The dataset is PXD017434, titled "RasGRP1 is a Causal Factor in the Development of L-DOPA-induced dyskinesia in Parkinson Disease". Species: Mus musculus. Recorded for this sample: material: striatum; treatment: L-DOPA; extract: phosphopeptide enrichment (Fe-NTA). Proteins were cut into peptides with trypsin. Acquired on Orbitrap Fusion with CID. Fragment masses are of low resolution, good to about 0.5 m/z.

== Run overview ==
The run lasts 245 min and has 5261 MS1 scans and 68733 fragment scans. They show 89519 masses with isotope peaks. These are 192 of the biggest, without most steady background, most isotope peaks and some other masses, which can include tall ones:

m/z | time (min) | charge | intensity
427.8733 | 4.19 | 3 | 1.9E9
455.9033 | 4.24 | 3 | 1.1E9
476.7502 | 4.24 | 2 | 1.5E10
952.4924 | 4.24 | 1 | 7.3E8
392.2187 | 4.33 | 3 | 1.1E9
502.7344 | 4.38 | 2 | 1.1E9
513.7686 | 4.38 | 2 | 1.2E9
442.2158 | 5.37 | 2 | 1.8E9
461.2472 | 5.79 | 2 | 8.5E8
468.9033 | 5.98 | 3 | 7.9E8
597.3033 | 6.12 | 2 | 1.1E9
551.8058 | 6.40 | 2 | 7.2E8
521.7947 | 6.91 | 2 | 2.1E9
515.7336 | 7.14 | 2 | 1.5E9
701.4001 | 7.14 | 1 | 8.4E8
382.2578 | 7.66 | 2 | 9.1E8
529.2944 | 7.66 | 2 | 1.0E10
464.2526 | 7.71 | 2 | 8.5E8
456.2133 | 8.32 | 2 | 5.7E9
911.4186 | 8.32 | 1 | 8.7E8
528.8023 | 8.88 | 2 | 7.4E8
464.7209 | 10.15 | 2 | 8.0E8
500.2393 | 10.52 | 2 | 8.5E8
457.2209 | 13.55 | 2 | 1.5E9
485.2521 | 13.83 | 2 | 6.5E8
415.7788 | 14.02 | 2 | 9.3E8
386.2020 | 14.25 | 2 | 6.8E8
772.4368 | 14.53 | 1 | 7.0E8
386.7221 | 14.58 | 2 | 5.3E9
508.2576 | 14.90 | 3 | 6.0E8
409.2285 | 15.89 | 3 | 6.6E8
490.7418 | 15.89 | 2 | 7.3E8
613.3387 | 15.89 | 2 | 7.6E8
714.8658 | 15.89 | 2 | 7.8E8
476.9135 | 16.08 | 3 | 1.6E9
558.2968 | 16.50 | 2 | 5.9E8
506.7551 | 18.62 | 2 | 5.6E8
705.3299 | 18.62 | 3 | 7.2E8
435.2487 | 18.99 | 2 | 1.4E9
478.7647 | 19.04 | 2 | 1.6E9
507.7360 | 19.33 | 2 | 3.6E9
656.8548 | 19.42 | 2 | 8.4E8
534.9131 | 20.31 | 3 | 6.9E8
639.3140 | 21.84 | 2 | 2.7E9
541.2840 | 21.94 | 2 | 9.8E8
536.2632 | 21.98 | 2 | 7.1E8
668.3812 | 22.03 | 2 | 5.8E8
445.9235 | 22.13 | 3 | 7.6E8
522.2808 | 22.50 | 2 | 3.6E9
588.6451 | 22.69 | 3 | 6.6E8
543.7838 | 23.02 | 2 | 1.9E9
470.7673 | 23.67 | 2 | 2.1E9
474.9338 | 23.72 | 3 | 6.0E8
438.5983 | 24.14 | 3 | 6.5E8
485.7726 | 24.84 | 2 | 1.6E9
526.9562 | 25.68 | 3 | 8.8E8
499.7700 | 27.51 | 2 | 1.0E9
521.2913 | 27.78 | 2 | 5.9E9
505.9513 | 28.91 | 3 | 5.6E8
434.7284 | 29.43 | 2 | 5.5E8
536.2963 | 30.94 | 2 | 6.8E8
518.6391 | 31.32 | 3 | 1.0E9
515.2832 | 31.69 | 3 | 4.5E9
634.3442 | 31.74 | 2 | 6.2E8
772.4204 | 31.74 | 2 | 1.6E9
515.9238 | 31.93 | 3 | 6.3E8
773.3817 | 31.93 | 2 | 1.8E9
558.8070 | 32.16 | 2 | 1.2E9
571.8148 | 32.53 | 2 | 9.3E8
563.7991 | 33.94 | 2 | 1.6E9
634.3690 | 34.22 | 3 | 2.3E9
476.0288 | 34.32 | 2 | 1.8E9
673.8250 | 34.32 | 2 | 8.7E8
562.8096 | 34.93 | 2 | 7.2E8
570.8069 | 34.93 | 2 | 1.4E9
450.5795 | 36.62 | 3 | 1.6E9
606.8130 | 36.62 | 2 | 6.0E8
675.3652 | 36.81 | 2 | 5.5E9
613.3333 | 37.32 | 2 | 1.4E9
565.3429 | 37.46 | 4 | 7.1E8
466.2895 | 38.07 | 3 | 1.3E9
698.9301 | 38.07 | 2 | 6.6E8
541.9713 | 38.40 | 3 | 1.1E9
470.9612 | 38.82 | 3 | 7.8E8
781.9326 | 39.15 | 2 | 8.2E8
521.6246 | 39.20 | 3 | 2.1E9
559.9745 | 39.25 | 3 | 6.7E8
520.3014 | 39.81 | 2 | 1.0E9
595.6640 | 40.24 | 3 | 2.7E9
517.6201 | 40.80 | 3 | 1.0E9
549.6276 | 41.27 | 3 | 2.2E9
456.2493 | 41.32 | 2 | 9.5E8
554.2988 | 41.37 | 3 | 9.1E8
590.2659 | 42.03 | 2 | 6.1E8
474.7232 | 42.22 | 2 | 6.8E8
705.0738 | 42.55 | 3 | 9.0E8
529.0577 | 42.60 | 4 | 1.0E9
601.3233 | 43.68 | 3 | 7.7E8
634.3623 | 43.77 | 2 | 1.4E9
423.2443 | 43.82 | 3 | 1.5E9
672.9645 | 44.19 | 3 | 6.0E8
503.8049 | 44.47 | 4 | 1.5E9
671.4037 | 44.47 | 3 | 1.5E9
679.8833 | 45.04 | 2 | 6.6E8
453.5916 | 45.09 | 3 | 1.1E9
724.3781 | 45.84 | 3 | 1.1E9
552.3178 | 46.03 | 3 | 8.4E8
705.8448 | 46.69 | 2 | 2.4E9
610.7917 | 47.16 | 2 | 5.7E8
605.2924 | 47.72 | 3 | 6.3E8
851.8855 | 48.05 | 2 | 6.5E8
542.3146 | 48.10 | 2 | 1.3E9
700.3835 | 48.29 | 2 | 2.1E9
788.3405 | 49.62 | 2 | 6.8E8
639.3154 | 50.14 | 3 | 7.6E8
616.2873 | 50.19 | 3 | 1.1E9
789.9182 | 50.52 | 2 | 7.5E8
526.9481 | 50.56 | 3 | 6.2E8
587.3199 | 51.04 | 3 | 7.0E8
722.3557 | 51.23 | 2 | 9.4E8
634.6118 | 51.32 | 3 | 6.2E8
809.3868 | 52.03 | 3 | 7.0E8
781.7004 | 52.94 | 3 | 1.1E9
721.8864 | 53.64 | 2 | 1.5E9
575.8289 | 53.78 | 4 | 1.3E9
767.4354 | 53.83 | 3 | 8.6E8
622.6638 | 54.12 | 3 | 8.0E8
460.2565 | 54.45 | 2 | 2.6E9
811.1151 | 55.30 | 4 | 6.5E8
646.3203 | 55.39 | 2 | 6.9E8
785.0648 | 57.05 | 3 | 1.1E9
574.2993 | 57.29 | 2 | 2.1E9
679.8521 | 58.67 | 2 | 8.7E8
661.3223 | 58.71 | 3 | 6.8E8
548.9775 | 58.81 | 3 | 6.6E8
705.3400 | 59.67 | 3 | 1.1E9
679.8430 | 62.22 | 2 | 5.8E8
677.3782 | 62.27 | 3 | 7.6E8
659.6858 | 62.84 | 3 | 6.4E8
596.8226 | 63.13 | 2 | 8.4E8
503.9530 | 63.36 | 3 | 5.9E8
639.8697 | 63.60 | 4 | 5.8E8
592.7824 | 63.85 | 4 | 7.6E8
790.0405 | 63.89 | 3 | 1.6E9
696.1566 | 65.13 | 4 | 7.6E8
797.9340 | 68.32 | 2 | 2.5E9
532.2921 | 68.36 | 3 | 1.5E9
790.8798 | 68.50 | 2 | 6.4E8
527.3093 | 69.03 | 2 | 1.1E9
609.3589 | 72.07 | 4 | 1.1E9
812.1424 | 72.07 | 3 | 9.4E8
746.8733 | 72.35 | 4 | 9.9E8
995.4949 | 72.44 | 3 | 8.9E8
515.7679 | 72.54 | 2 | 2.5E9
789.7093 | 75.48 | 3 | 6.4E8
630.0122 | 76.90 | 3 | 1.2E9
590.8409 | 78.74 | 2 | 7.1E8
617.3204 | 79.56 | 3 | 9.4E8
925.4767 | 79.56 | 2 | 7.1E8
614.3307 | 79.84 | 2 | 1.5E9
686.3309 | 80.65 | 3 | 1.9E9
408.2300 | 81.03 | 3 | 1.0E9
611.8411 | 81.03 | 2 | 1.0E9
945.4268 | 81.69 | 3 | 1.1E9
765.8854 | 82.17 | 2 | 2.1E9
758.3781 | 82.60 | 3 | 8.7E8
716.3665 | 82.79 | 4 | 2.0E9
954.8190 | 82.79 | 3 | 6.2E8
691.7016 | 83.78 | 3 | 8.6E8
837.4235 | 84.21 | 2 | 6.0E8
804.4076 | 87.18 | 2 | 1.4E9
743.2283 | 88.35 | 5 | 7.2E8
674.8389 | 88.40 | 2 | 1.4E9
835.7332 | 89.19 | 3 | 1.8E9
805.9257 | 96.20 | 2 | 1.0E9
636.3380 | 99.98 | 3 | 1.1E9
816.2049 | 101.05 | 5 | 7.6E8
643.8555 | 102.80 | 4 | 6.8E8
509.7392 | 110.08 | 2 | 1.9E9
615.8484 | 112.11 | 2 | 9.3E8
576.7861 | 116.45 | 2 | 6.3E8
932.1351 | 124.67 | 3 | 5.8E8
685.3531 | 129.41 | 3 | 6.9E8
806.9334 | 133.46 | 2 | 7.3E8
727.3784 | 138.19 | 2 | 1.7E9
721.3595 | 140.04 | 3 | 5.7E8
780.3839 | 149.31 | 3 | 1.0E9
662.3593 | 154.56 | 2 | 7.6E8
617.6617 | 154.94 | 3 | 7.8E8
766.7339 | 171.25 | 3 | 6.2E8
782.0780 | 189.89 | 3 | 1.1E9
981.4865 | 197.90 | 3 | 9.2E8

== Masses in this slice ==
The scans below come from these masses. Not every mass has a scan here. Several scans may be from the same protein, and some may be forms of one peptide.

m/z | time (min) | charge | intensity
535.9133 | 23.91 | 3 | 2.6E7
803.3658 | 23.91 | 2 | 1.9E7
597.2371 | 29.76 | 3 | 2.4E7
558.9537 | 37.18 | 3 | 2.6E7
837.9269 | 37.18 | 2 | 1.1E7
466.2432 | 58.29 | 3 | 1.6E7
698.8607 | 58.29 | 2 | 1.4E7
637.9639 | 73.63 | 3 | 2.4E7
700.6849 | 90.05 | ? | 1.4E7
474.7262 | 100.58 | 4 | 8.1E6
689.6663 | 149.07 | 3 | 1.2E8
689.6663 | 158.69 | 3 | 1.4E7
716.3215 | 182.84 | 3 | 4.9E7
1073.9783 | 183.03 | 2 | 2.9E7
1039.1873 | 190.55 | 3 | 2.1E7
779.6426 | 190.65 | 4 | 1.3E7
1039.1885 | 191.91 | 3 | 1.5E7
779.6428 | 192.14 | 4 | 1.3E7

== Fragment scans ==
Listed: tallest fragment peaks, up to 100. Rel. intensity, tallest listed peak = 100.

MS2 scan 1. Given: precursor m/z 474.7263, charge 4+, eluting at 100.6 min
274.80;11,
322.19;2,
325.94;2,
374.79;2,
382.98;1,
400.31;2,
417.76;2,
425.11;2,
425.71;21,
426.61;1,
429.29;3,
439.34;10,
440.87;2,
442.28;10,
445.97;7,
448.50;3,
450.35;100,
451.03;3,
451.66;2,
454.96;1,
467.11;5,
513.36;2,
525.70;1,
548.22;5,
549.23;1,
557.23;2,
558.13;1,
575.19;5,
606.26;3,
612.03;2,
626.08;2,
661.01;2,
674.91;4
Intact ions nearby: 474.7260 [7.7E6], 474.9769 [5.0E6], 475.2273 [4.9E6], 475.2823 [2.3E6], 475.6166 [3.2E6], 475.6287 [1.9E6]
Best hit: [+229.1629]-TS[+79.9663]IHNFMAHPEFR, probability 75%; or [+229.1629]-T[+79.9663]SIHNFMAHPEFR, probability 25%
Same sequence; the site is what is uncertain.
From: Plasma membrane calcium-transporting ATPase 2 (Atp2b2, Q9R0K7)
Assigned peaks (best match):
* 450.35 = parent-H3PO4⁴⁺
* 274.80 = y4²⁺
* 548.22 = y4
* 451.03 = y3
* 606.26 = b8²⁺
* 626.08 = b9-H3PO4²⁺
* 374.79 = b4²⁺
* 513.36 = b3-H3PO4
* 322.19 = y2
* 549.23 = y4 isotope

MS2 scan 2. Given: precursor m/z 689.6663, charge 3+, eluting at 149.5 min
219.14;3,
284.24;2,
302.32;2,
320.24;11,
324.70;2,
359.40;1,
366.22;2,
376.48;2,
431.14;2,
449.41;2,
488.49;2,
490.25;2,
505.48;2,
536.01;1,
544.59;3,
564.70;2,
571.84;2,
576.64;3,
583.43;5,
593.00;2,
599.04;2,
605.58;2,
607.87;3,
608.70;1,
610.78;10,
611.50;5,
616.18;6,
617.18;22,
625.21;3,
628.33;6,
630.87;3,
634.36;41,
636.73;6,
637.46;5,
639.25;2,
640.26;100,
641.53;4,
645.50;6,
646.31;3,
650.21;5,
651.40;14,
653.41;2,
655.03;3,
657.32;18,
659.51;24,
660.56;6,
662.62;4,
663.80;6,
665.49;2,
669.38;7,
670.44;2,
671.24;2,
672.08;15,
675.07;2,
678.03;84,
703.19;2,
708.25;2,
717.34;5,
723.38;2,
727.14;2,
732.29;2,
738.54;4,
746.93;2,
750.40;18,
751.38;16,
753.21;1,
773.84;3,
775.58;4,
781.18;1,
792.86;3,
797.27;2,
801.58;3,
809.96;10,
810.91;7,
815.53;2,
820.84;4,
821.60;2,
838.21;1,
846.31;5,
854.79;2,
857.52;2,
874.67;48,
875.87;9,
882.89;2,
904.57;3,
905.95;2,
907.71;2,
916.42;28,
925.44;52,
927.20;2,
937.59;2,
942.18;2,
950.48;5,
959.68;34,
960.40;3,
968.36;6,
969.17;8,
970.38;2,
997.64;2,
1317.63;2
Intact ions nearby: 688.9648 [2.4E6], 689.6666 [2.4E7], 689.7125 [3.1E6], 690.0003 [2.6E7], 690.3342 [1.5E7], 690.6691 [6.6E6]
Best hit: [+229.1629]-SATSSSPGS[+79.9663]PIHSLETSL, probability 70%; or [+229.1629]-SATSSSPGSPLHS[+79.9663]LETSL, probability 20%; or [+229.1629]-SATSSSPGSPIHS[+79.9663]LETSL, probability 10%
From: Plasma membrane calcium-transporting ATPase 2 (Atp2b2, Q9R0K7) (or a close relative)
Assigned peaks (best match):
* 874.67 = b15²⁺
* 959.68 = b17-H2O²⁺
* 916.42 = b16-H2O²⁺ or b16-NH3²⁺
* 659.51 = y12²⁺
* 750.40 = b6
* 657.32 = parent-H3PO4³⁺
* 320.24 = y3
* 610.78 = y11²⁺
* 809.96 = b14²⁺
* 968.36 = b17²⁺
* 641.53 = b11²⁺
* 219.14 = y2
* 904.57 = b8
* 449.41 = y4

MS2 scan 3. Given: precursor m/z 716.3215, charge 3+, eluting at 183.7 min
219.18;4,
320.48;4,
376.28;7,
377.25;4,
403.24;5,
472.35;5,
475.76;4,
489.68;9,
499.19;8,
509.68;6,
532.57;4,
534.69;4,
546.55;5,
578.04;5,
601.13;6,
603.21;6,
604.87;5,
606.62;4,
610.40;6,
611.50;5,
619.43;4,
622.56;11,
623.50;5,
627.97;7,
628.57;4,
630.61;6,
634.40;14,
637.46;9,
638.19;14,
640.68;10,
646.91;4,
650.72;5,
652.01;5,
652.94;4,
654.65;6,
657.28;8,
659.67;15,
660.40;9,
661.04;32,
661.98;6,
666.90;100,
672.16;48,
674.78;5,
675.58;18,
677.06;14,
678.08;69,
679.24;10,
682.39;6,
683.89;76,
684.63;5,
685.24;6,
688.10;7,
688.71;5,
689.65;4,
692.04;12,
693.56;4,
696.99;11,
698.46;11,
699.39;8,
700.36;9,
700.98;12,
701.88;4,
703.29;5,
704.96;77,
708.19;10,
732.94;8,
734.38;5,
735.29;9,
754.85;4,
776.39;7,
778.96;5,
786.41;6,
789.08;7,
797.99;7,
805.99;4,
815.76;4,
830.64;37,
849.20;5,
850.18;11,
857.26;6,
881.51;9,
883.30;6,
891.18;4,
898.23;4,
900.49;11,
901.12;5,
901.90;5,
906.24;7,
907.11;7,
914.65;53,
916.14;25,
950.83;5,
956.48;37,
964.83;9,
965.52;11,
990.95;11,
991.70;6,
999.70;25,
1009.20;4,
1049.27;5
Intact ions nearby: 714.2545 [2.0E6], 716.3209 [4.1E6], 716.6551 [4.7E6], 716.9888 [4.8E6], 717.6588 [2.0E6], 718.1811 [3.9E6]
Best hit: [+229.1629]-S[+79.9663]ATSSSPGS[+79.9663]PIHSLETSL, probability 25%; or [+229.1629]-SATS[+79.9663]SSPGS[+79.9663]PIHSLETSL, probability 20%; or [+229.1629]-SATSSS[+79.9663]PGS[+79.9663]PIHSLETSL, probability 10%; or [+229.1629]-SATSS[+79.9663]SPGS[+79.9663]PIHSLETSL, probability 5%
Same sequence; the site is what is uncertain.
From: Plasma membrane calcium-transporting ATPase 2 (Atp2b2, Q9R0K7) (or a close relative), if the peptide is right
Assigned peaks (best match):
* 683.89 = parent-H3PO4³⁺
* 914.65 = b15²⁺
* 672.16 = b11-H2O²⁺
* 916.14 = b16-H3PO4²⁺
* 999.70 = b17-H2O²⁺
* 659.67 = y12²⁺
* 638.19 = b4-H2O
* 700.98 = b12-H3PO4²⁺
* 850.18 = b14²⁺
* 881.51 = y8-H2O
* 964.83 = b16²⁺
* 786.41 = y7
* 219.18 = y2

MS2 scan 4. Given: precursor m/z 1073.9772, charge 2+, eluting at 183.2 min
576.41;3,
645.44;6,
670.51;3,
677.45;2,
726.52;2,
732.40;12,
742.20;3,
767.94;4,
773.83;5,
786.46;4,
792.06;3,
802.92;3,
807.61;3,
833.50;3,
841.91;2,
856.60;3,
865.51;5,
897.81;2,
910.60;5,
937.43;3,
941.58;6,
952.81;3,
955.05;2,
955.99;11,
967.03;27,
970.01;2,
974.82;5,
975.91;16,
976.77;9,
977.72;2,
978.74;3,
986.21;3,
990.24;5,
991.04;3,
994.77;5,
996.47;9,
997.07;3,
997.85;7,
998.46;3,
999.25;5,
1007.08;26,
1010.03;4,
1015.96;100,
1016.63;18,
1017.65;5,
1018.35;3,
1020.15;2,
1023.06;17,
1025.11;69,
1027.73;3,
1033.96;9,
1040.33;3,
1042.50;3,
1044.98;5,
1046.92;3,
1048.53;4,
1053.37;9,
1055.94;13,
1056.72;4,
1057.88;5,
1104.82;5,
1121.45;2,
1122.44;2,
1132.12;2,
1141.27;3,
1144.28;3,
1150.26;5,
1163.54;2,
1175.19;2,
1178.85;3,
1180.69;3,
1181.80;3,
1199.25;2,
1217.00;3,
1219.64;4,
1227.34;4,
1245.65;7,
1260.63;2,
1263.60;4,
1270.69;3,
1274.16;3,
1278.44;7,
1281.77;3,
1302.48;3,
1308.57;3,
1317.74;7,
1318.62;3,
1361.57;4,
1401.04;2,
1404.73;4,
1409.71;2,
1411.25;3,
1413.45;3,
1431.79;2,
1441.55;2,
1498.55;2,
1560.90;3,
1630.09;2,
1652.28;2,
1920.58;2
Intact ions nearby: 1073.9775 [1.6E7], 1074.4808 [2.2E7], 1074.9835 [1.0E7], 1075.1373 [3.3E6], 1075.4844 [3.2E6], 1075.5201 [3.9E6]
Best hit: [+229.1629]-SATSS[+79.9663]SPGS[+79.9663]PIHSLETSL, probability 50%; or [+229.1629]-SATSSS[+79.9663]PGS[+79.9663]PIHSLETSL, probability 35%; or [+229.1629]-SATS[+79.9663]SSPGS[+79.9663]PIHSLETSL, probability 5%
Same sequence; the site is what is uncertain.
From: Plasma membrane calcium-transporting ATPase 2 (Atp2b2, Q9R0K7) (or a close relative)
Assigned peaks (best match):
* 1025.11 = parent-H3PO4²⁺
* 732.40 = b6-H3PO4
* 955.99 = b16-H2O²⁺
* 1053.37 = b9-H3PO4
* 996.47 = y9
* 1317.74 = y12
* 645.44 = b5-H3PO4
* 1404.73 = y13
* 1263.60 = b11-H3PO4
* 1361.57 = b11
* 1219.64 = y12-H3PO4
* 576.41 = b4
* 1318.62 = y12 isotope
* 1498.55 = b12
* 1163.54 = y10

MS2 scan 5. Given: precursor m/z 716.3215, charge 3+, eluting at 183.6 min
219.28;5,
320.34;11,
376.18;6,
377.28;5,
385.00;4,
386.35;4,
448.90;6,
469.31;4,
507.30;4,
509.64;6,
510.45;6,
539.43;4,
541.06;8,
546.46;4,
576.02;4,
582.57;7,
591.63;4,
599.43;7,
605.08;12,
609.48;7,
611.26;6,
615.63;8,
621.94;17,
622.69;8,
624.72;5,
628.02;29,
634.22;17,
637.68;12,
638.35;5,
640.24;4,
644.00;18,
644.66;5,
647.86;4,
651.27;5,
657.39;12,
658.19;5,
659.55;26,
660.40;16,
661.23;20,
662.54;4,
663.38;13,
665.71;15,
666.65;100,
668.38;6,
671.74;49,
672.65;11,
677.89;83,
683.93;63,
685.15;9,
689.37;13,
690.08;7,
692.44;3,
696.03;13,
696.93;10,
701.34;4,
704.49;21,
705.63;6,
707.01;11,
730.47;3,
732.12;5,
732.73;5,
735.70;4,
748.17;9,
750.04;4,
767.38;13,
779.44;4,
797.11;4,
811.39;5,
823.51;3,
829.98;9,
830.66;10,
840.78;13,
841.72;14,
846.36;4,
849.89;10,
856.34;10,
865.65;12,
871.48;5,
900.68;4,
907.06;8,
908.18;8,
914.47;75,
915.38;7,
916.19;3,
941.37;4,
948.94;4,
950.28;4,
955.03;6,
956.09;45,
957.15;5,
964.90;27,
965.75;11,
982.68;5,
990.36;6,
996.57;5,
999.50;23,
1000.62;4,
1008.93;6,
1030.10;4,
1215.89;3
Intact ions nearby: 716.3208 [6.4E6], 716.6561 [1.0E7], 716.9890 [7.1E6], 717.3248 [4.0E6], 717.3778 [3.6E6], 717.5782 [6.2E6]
Best hit: [+229.1629]-SATSSS[+79.9663]PGS[+79.9663]PIHSLETSL, probability 75%
From: Plasma membrane calcium-transporting ATPase 2 (Atp2b2, Q9R0K7) (or a close relative), if the peptide is right
Assigned peaks:
* 914.47 = b15²⁺
* 683.93 = parent-H3PO4³⁺
* 956.09 = b16-H2O²⁺
* 964.90 = b16²⁺
* 659.55 = y12²⁺
* 999.50 = b17-H2O²⁺
* 840.78 = b14-H2O²⁺
* 663.38 = b5
* 865.65 = b15-H3PO4²⁺
* 320.34 = y3
* 849.89 = b14²⁺
* 829.98 = y15²⁺
* 996.57 = y9
* 219.28 = y2

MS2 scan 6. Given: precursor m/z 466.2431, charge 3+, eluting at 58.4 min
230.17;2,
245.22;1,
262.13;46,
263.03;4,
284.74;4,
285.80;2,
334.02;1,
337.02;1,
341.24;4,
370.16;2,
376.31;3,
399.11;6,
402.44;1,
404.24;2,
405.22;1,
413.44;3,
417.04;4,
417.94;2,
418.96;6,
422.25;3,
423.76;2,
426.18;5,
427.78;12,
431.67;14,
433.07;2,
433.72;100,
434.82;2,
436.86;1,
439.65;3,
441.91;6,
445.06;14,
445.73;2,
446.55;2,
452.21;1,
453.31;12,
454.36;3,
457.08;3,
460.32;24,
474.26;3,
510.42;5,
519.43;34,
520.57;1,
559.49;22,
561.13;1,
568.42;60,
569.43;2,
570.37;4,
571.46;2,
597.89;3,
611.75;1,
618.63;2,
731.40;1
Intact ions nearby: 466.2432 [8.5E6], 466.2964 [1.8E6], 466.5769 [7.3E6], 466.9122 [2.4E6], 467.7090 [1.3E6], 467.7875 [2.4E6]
Best hit: [+229.1629]-RLS[+79.9663]LGSPDSR, probability 99%
From: Probable G-protein coupled receptor 162 (Gpr162, Q3UN16)
Assigned peaks:
* 433.72 = parent-H3PO4³⁺
* 568.42 = b8²⁺ or b3-H3PO4
* 262.13 = y2
* 519.43 = b8-H3PO4²⁺
* 460.32 = parent-H2O³⁺
* 559.49 = b8-H2O²⁺
* 453.31 = b6-H2O²⁺
* 418.96 = b5²⁺
* 284.74 = b3-H3PO4²⁺
* 341.24 = b4-H3PO4²⁺
* 413.44 = b6-H3PO4²⁺
* 474.26 = y4

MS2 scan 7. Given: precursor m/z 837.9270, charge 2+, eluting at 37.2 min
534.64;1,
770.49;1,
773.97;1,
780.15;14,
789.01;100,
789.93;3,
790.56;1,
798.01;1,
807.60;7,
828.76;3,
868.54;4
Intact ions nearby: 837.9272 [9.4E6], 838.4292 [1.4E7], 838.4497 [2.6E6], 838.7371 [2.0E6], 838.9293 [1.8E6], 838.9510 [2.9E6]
Best hit: [+229.1629]-RSS[+79.9663]LDGSESAK[+229.1629], probability 30%; or [+229.1629]-RS[+79.9663]SLDGSESAK[+229.1629], probability 30%
Same sequence; the site is what is uncertain.
From: Probable G-protein coupled receptor 162 (Gpr162, Q3UN16), if the peptide is right
Assigned peaks (best match):
* 789.01 = parent-H3PO4²⁺
* 807.60 = y6
* 868.54 = b5
* 770.49 = b5-H3PO4

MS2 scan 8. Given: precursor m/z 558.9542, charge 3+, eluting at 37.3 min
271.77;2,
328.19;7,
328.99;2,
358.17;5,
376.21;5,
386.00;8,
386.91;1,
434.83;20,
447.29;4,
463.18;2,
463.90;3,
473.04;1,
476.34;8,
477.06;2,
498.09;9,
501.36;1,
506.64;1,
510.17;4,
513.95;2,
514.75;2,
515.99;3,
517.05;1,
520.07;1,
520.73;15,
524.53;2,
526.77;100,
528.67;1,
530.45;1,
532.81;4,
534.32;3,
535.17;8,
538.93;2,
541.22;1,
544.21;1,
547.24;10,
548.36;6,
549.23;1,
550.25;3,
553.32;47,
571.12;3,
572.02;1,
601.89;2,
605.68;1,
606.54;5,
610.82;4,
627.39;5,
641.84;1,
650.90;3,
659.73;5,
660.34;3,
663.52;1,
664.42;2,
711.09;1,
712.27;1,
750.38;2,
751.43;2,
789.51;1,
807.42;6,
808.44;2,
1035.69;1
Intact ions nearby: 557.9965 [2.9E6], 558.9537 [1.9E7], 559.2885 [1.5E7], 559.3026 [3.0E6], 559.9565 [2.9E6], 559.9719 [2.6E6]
Best hit: [+229.1629]-RSS[+79.9663]LDGSESAK[+229.1629], probability 70%; or [+229.1629]-RS[+79.9663]SLDGSESAK[+229.1629], probability 25%
Same sequence; the site is what is uncertain.
From: Probable G-protein coupled receptor 162 (Gpr162, Q3UN16)
Assigned peaks (best match):
* 526.77 = parent-H3PO4³⁺
* 434.83 = b5²⁺
* 498.09 = b7-H2O²⁺ or b7-NH3²⁺
* 386.00 = b5-H3PO4²⁺ or b1
* 328.19 = b4-H3PO4²⁺
* 807.42 = y6
* 376.21 = y1
* 447.29 = y2
* 571.12 = b8²⁺
* 534.32 = y3
* 271.77 = b3-H3PO4²⁺
* 808.44 = y6 isotope
* 463.18 = b6²⁺

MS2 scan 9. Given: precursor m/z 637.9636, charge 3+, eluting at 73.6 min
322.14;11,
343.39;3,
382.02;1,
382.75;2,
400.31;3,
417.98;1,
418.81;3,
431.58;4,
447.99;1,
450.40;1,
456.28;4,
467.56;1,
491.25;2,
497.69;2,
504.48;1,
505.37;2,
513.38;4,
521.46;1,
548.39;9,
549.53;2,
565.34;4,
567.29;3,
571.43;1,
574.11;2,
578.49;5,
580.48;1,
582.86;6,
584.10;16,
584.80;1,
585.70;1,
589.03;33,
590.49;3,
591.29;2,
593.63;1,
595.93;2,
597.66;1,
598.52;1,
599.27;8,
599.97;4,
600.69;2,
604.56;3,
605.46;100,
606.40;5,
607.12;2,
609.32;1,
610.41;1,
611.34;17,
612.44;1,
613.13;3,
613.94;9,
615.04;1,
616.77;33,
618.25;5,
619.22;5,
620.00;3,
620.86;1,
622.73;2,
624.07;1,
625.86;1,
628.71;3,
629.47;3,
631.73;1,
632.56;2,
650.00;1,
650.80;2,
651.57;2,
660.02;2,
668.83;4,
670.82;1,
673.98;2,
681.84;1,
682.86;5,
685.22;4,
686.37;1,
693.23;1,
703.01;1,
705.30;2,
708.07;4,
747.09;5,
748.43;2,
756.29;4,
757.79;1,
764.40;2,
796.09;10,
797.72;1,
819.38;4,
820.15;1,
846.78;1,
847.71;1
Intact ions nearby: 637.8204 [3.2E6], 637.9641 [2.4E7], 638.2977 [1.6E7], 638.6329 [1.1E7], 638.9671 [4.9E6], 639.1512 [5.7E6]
Best hit: [+229.1629]-TS[+79.9663]IHNFM[+15.9949]AHPEFR, probability 65%; or [+229.1629]-T[+79.9663]SIHNFM[+15.9949]AHPEFR, probability 30%
Same sequence; the site is what is uncertain.
From: Plasma membrane calcium-transporting ATPase 2 (Atp2b2, Q9R0K7)
Assigned peaks (best match):
* 605.46 = parent-H3PO4³⁺
* 611.34 = b3
* 322.14 = y2
* 796.09 = b11²⁺
* 548.39 = y4
* 613.94 = b8²⁺
* 582.86 = y9²⁺
* 747.09 = b11-H3PO4²⁺
* 756.29 = y6
* 513.38 = b3-H3PO4
* 456.28 = b6-H3PO4²⁺
* 565.34 = b8-H3PO4²⁺
* 685.22 = y5
* 764.40 = b5-H3PO4
* 748.43 = b4
* 549.53 = y4 isotope
* 686.37 = y5 isotope
* 612.44 = b3 isotope

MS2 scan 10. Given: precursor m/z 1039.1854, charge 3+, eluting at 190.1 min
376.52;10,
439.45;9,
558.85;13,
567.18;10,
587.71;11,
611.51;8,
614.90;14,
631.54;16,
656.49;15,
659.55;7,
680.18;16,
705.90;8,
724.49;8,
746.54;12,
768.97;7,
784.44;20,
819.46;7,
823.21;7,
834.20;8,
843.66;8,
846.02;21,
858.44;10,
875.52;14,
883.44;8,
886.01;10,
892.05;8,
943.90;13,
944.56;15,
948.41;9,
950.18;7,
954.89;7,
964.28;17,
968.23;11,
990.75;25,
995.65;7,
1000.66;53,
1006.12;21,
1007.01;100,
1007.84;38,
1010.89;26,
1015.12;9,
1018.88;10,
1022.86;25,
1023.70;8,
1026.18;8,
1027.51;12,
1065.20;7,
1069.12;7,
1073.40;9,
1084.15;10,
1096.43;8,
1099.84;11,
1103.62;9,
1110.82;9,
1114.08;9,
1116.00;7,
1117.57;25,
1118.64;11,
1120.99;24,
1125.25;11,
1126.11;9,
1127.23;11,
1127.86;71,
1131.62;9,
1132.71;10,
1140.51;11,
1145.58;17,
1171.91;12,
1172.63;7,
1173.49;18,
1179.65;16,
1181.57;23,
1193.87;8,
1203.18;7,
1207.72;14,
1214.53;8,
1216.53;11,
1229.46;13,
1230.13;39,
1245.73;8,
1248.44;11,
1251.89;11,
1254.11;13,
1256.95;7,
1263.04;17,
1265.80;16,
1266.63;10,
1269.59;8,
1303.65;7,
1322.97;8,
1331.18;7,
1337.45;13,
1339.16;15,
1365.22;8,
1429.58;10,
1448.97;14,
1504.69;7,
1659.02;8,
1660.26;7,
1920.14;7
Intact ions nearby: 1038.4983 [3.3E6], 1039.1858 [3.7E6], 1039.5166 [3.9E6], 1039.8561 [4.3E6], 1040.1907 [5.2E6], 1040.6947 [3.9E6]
Best hit: [+229.1629]-IEDS[+79.9663]QPHIPLIDDTDLEEDAALK[+229.1629], probability 99%
From: Plasma membrane calcium-transporting ATPase 2 (Atp2b2, Q9R0K7)
Assigned peaks:
* 1007.01 = parent-H3PO4³⁺
* 1000.66 = y16²⁺
* 1117.57 = y8 or y18²⁺
* 1120.99 = b17²⁺
* 1181.57 = y19²⁺
* 784.44 = b5-H3PO4
* 631.54 = y4
* 656.49 = b4-H3PO4
* 875.52 = y6
* 614.90 = b9-H3PO4²⁺
* 558.85 = b7²⁺
* 1229.46 = b8 or b20-H3PO4²⁺
* 943.90 = y15²⁺
* 746.54 = y5
* 376.52 = y1
* 858.44 = y6-NH3
* 1131.62 = b8-H3PO4
* 892.05 = b13²⁺
* 1322.97 = y21²⁺
* 1269.59 = b20-H2O²⁺
* 1172.63 = y19-H2O²⁺
* 1069.12 = y17²⁺

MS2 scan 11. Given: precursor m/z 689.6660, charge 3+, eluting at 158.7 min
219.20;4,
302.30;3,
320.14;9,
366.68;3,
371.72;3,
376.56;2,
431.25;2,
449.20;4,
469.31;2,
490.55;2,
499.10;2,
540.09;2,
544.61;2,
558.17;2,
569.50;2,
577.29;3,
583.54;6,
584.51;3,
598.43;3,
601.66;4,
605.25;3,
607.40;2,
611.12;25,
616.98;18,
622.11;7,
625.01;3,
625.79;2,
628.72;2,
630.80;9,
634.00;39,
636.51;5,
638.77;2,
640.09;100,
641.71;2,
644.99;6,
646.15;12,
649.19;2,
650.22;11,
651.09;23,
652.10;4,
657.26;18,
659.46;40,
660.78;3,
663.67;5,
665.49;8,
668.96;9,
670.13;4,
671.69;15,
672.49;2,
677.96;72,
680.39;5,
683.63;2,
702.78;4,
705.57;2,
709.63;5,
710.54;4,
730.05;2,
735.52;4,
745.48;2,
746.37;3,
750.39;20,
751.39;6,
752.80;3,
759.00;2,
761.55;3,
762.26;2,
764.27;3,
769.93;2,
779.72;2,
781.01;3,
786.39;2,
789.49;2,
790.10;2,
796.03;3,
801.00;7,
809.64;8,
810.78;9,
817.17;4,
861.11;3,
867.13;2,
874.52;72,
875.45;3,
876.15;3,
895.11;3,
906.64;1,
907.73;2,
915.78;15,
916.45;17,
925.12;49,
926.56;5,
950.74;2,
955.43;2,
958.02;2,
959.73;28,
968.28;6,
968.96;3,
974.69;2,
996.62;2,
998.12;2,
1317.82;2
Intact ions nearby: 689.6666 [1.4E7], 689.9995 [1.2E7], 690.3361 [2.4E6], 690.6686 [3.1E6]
Best hit: [+229.1629]-SATSSSPGS[+79.9663]PLHSLETSL, probability 65%; or [+229.1629]-SATSSSPGS[+79.9663]PIHSLETSL, probability 35%
The sequence fits with Ile and with Leu.
From: Plasma membrane calcium-transporting ATPase 2 (Atp2b2, Q9R0K7) (or a close relative)
Assigned peaks (best match):
* 874.52 = b15²⁺
* 925.12 = b16²⁺
* 659.46 = y12²⁺
* 959.73 = b17-H2O²⁺
* 611.12 = y11²⁺
* 750.39 = b6
* 657.26 = parent-H3PO4³⁺
* 915.78 = b16-H2O²⁺
* 650.22 = y12-H2O²⁺
* 320.14 = y3
* 809.64 = b14²⁺
* 751.39 = b6 isotope
* 449.20 = y4
* 702.78 = y13²⁺
* 219.20 = y2
* 660.78 = b12-H3PO4²⁺
* 746.37 = y14²⁺

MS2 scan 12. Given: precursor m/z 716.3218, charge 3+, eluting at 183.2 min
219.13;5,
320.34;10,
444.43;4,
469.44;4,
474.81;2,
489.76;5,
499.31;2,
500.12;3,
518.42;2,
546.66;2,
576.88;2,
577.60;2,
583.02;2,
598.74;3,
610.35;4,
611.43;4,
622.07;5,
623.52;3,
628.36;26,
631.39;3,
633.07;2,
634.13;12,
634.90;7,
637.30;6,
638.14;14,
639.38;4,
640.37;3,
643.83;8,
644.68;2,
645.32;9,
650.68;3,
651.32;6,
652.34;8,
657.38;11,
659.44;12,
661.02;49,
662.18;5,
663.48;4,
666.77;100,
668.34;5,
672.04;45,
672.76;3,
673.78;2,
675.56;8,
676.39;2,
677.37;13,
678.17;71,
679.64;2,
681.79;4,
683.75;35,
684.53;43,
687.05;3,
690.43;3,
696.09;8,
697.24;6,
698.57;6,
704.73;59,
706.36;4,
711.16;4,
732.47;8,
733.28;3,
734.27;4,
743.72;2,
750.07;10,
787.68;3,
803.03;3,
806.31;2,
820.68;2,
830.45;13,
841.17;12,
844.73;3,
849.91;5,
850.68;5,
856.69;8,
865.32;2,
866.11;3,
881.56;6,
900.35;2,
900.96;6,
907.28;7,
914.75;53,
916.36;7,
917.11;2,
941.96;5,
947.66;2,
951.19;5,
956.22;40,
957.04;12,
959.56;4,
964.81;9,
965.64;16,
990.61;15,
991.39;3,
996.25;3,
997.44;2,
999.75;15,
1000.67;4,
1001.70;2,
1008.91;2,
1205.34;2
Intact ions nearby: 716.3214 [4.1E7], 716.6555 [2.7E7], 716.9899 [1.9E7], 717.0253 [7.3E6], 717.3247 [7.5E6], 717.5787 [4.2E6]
Best hit: [+229.1629]-SATSSSPGS[+79.9663]PIHS[+79.9663]LETSL, probability 55%; or [+229.1629]-SATSSS[+79.9663]PGS[+79.9663]PIHSLETSL, probability 10%; or [+229.1629]-SATS[+79.9663]SSPGS[+79.9663]PLHSLETSL, probability 10%
From: Plasma membrane calcium-transporting ATPase 2 (Atp2b2, Q9R0K7) (or a close relative), if the peptide is right
Assigned peaks (best match):
* 914.75 = b15²⁺
* 661.02 = b12-H3PO4²⁺
* 956.22 = b16-H2O²⁺
* 683.75 = parent-H3PO4³⁺
* 999.75 = b17-H2O²⁺
* 841.17 = b14-H2O²⁺
* 320.34 = y3
* 964.81 = b16²⁺
* 645.32 = b5-H2O
* 881.56 = y8-H3PO4
* 219.13 = y2
* 663.48 = b5
* 959.56 = b17-H3PO4²⁺
* 631.39 = y6-H3PO4
* 865.32 = b15-H3PO4²⁺

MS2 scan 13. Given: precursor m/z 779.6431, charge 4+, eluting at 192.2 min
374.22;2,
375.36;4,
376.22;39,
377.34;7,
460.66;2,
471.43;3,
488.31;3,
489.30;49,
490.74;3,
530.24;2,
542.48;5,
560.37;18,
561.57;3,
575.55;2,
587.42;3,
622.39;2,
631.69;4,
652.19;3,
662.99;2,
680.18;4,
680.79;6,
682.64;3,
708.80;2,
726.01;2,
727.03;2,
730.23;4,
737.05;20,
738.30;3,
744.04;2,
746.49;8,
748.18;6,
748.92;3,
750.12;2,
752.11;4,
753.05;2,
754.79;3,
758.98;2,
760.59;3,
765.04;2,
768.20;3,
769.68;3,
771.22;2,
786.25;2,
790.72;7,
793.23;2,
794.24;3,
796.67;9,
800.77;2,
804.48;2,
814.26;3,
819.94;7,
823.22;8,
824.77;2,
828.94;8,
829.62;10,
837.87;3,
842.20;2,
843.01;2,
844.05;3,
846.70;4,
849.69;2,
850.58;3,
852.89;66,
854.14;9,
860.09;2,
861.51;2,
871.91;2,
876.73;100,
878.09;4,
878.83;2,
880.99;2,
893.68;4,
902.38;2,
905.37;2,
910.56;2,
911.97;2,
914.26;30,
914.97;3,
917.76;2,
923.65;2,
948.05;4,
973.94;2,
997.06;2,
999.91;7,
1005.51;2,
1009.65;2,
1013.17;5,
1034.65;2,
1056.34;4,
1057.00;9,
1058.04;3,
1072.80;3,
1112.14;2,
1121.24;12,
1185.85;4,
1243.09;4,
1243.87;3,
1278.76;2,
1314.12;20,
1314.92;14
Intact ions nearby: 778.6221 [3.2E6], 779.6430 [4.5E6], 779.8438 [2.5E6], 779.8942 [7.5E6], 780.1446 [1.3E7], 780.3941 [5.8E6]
Same neutral mass as scan 10, in a different charge state, but 2 min later. A modification may sit on another residue here, which would move the fragments between the two sites. Shared peaks include scan 10's b17²⁺, y1 and y5.
Best hit: [+229.1629]-IEDSQPHIPLIDDT[+79.9663]DLEEDAALK[+229.1629], probability 98%
From: Plasma membrane calcium-transporting ATPase 2 (Atp2b2, Q9R0K7)
Assigned peaks:
* 489.30 = y2
* 376.22 = y1
* 737.05 = b11²⁺
* 560.37 = y3
* 1121.24 = b17²⁺
* 1057.00 = b16²⁺
* 746.49 = y5
* 377.34 = y1 isotope
* 893.68 = b14-H3PO4²⁺
* 561.57 = y3 isotope
* 587.42 = b3

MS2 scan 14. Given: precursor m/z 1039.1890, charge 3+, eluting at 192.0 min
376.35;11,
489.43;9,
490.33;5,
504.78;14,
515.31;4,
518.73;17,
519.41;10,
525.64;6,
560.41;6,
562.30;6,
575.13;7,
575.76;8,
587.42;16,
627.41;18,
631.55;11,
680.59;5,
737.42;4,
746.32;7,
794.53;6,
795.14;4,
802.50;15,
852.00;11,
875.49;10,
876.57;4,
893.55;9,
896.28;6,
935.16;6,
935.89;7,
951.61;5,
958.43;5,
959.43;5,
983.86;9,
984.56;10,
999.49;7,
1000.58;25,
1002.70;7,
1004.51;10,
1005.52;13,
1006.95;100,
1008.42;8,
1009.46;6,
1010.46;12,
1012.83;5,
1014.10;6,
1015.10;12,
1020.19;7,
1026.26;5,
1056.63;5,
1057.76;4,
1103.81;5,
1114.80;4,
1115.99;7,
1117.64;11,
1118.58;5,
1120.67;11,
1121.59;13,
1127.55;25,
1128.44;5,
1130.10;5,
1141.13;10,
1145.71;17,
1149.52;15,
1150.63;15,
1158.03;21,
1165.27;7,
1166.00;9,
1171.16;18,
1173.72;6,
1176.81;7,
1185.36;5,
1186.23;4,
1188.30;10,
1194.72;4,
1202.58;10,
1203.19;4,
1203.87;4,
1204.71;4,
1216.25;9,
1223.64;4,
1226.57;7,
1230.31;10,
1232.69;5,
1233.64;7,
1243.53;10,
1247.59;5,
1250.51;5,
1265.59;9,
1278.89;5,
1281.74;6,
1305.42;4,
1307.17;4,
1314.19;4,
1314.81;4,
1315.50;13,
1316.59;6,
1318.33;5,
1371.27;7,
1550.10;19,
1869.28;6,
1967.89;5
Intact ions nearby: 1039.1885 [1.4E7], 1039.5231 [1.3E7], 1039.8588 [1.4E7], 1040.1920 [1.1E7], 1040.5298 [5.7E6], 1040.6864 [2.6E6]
Same neutral mass as scan 13, in a different charge state and at about the same time. Shared peaks include that scan's b3, b16²⁺, y1, y2 and y3.
Best hit: [+229.1629]-IEDSQPHIPLIDDT[+79.9663]DLEEDAALK[+229.1629], probability 99%
From: Plasma membrane calcium-transporting ATPase 2 (Atp2b2, Q9R0K7)
Assigned peaks:
* 1006.95 = parent-H3PO4³⁺
* 1158.03 = y18²⁺
* 518.73 = b7²⁺
* 587.42 = b3
* 802.50 = b5
* 376.35 = y1
* 1117.64 = y8
* 631.55 = y4
* 852.00 = b13²⁺
* 1243.53 = b19²⁺
* 875.49 = y6
* 1004.51 = y7
* 983.86 = y15²⁺
* 893.55 = b14-H3PO4²⁺
* 1265.59 = y20²⁺ or b21-H3PO4²⁺
* 1216.25 = y20-H3PO4²⁺
* 489.43 = y2
* 935.16 = y15-H3PO4²⁺
* 560.41 = y3
* 794.53 = b12²⁺
* 1278.89 = b20²⁺
* 1232.69 = y9
* 1056.63 = b16²⁺
* 680.59 = b10²⁺
* 1118.58 = y8 isotope
* 876.57 = y6 isotope

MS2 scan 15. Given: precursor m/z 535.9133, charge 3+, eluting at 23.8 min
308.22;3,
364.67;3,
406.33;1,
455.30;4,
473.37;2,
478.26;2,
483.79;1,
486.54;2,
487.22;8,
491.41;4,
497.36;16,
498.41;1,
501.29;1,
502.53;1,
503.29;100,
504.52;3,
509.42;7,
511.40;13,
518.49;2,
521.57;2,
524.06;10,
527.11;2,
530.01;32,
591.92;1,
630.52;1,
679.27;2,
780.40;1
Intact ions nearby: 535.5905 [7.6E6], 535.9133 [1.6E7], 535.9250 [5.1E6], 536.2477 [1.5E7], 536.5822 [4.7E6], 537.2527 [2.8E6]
Best hit: [+229.1629]-RC[+57.0215]S[+79.9663]LTGSEGSSR, probability 90%
From: Probable G-protein coupled receptor 162 (Gpr162, Q3UN16)
Assigned peaks:
* 503.29 = parent-H3PO4³⁺
* 530.01 = parent-H2O³⁺
* 487.22 = b7-H3PO4²⁺
* 308.22 = b3-H3PO4²⁺
* 364.67 = b4-H3PO4²⁺
* 679.27 = y7
* 780.40 = y8

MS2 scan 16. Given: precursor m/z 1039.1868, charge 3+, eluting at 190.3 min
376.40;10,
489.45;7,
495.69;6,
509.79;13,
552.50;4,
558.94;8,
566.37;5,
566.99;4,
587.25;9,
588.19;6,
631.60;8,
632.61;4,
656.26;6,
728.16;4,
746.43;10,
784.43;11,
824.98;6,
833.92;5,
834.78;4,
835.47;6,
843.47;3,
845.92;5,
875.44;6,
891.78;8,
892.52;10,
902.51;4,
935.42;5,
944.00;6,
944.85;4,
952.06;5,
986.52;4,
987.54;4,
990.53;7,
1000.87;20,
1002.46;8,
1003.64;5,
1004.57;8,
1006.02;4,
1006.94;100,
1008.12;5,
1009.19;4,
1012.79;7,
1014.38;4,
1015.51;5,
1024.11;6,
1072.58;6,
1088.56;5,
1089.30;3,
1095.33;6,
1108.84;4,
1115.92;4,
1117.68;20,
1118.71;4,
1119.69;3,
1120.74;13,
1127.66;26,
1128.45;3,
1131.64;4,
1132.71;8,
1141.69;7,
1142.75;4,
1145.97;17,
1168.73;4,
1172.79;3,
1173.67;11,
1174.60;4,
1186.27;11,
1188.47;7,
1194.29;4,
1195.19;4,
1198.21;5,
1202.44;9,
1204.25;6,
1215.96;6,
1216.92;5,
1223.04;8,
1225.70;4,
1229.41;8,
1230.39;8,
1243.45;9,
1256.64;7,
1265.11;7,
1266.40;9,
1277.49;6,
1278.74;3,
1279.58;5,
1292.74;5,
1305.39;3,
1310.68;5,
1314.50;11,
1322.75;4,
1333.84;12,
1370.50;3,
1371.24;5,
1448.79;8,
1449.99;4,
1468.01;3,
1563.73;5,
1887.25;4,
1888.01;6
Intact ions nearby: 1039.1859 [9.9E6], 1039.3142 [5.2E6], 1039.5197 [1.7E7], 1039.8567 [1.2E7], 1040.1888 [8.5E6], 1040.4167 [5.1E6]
The same precursor as scan 10 and at about the same time. The peaks in common include that scan's b13²⁺, y1, y4, y5, y6, y15²⁺, y16²⁺ and y21²⁺.
Best hit: [+229.1629]-IEDS[+79.9663]QPHIPLIDDTDLEEDAALK[+229.1629], probability 99%
From: Plasma membrane calcium-transporting ATPase 2 (Atp2b2, Q9R0K7)
Assigned peaks:
* 1006.94 = parent-H3PO4³⁺
* 1000.87 = y16²⁺
* 1117.68 = y8
* 509.79 = b7-H3PO4²⁺
* 1333.84 = y10
* 784.43 = b5-H3PO4
* 1314.50 = b21²⁺
* 746.43 = y5
* 376.40 = y1
* 1243.45 = b19²⁺
* 587.25 = b3
* 1229.41 = b8 or b20-H3PO4²⁺
* 891.78 = b13²⁺
* 631.60 = y4
* 1448.79 = y11
* 1004.57 = y7
* 489.45 = y2
* 875.44 = y6
* 944.00 = y15²⁺
* 1563.73 = y12
* 566.37 = b8-H3PO4²⁺
* 632.61 = y4 isotope
* 1131.64 = b8-H3PO4
* 1118.71 = y8 isotope
* 728.16 = b11-H3PO4²⁺
* 1322.75 = y21²⁺
* 1194.29 = b19-H3PO4²⁺
* 1278.74 = b20²⁺

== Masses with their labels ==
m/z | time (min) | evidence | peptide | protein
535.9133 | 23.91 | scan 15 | [+229.1629]-RC[+57.0215]S[+79.9663]LTGSEGSSR | Gpr162
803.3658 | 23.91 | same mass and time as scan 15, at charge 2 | [+229.1629]-RC[+57.0215]S[+79.9663]LTGSEGSSR | Gpr162
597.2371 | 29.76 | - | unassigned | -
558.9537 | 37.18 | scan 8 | [+229.1629]-RSS[+79.9663]LDGSESAK[+229.1629] (site uncertain) | Gpr162
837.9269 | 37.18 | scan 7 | [+229.1629]-RSS[+79.9663]LDGSESAK[+229.1629] (only a guess) | Gpr162, if the peptide is right
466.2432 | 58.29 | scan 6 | [+229.1629]-RLS[+79.9663]LGSPDSR | Gpr162
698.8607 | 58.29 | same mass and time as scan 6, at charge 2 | [+229.1629]-RLS[+79.9663]LGSPDSR | Gpr162
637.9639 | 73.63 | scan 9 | [+229.1629]-TS[+79.9663]IHNFM[+15.9949]AHPEFR (site uncertain) | Atp2b2
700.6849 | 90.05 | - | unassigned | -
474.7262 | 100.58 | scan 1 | [+229.1629]-TS[+79.9663]IHNFMAHPEFR (site uncertain) | Atp2b2
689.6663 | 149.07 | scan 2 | [+229.1629]-SATSSSPGS[+79.9663]PIHSLETSL (site uncertain) | Atp2b2 (or a close relative)
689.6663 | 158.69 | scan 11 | [+229.1629]-SATSSSPGS[+79.9663]PLHSLETSL (I or L uncertain) | Atp2b2 (or a close relative)
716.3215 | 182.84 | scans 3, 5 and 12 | [+229.1629]-SATSSS[+79.9663]PGS[+79.9663]PIHSLETSL (uncertain) | Atp2b2 (or a close relative), if the peptide is right
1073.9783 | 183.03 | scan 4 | [+229.1629]-SATSS[+79.9663]SPGS[+79.9663]PIHSLETSL (site uncertain) | Atp2b2 (or a close relative)
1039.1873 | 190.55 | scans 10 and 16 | [+229.1629]-IEDS[+79.9663]QPHIPLIDDTDLEEDAALK[+229.1629] | Atp2b2
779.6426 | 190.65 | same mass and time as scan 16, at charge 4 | [+229.1629]-IEDS[+79.9663]QPHIPLIDDTDLEEDAALK[+229.1629] | Atp2b2
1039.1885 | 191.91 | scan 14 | [+229.1629]-IEDSQPHIPLIDDT[+79.9663]DLEEDAALK[+229.1629] | Atp2b2
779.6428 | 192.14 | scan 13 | [+229.1629]-IEDSQPHIPLIDDT[+79.9663]DLEEDAALK[+229.1629] | Atp2b2

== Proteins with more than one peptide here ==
- Scans 1, 2, 4, 9, 10, 11, 13, 14 and 16: 4 peptides of Plasma membrane calcium-transporting ATPase 2 (Atp2b2, Q9R0K7). These scans cover residues 1117-1152 and 1181-1198 of its 1198 residues. 2 of the peptides could also come from a close relative. Scans 3, 5 and 12 may belong here too.
- Scans 6, 8 and 15: 3 peptides of Probable G-protein coupled receptor 162 (Gpr162, Q3UN16). These scans cover residues 254-264, 537-546 and 559-570 of its 588 residues. Scan 7 may belong here too.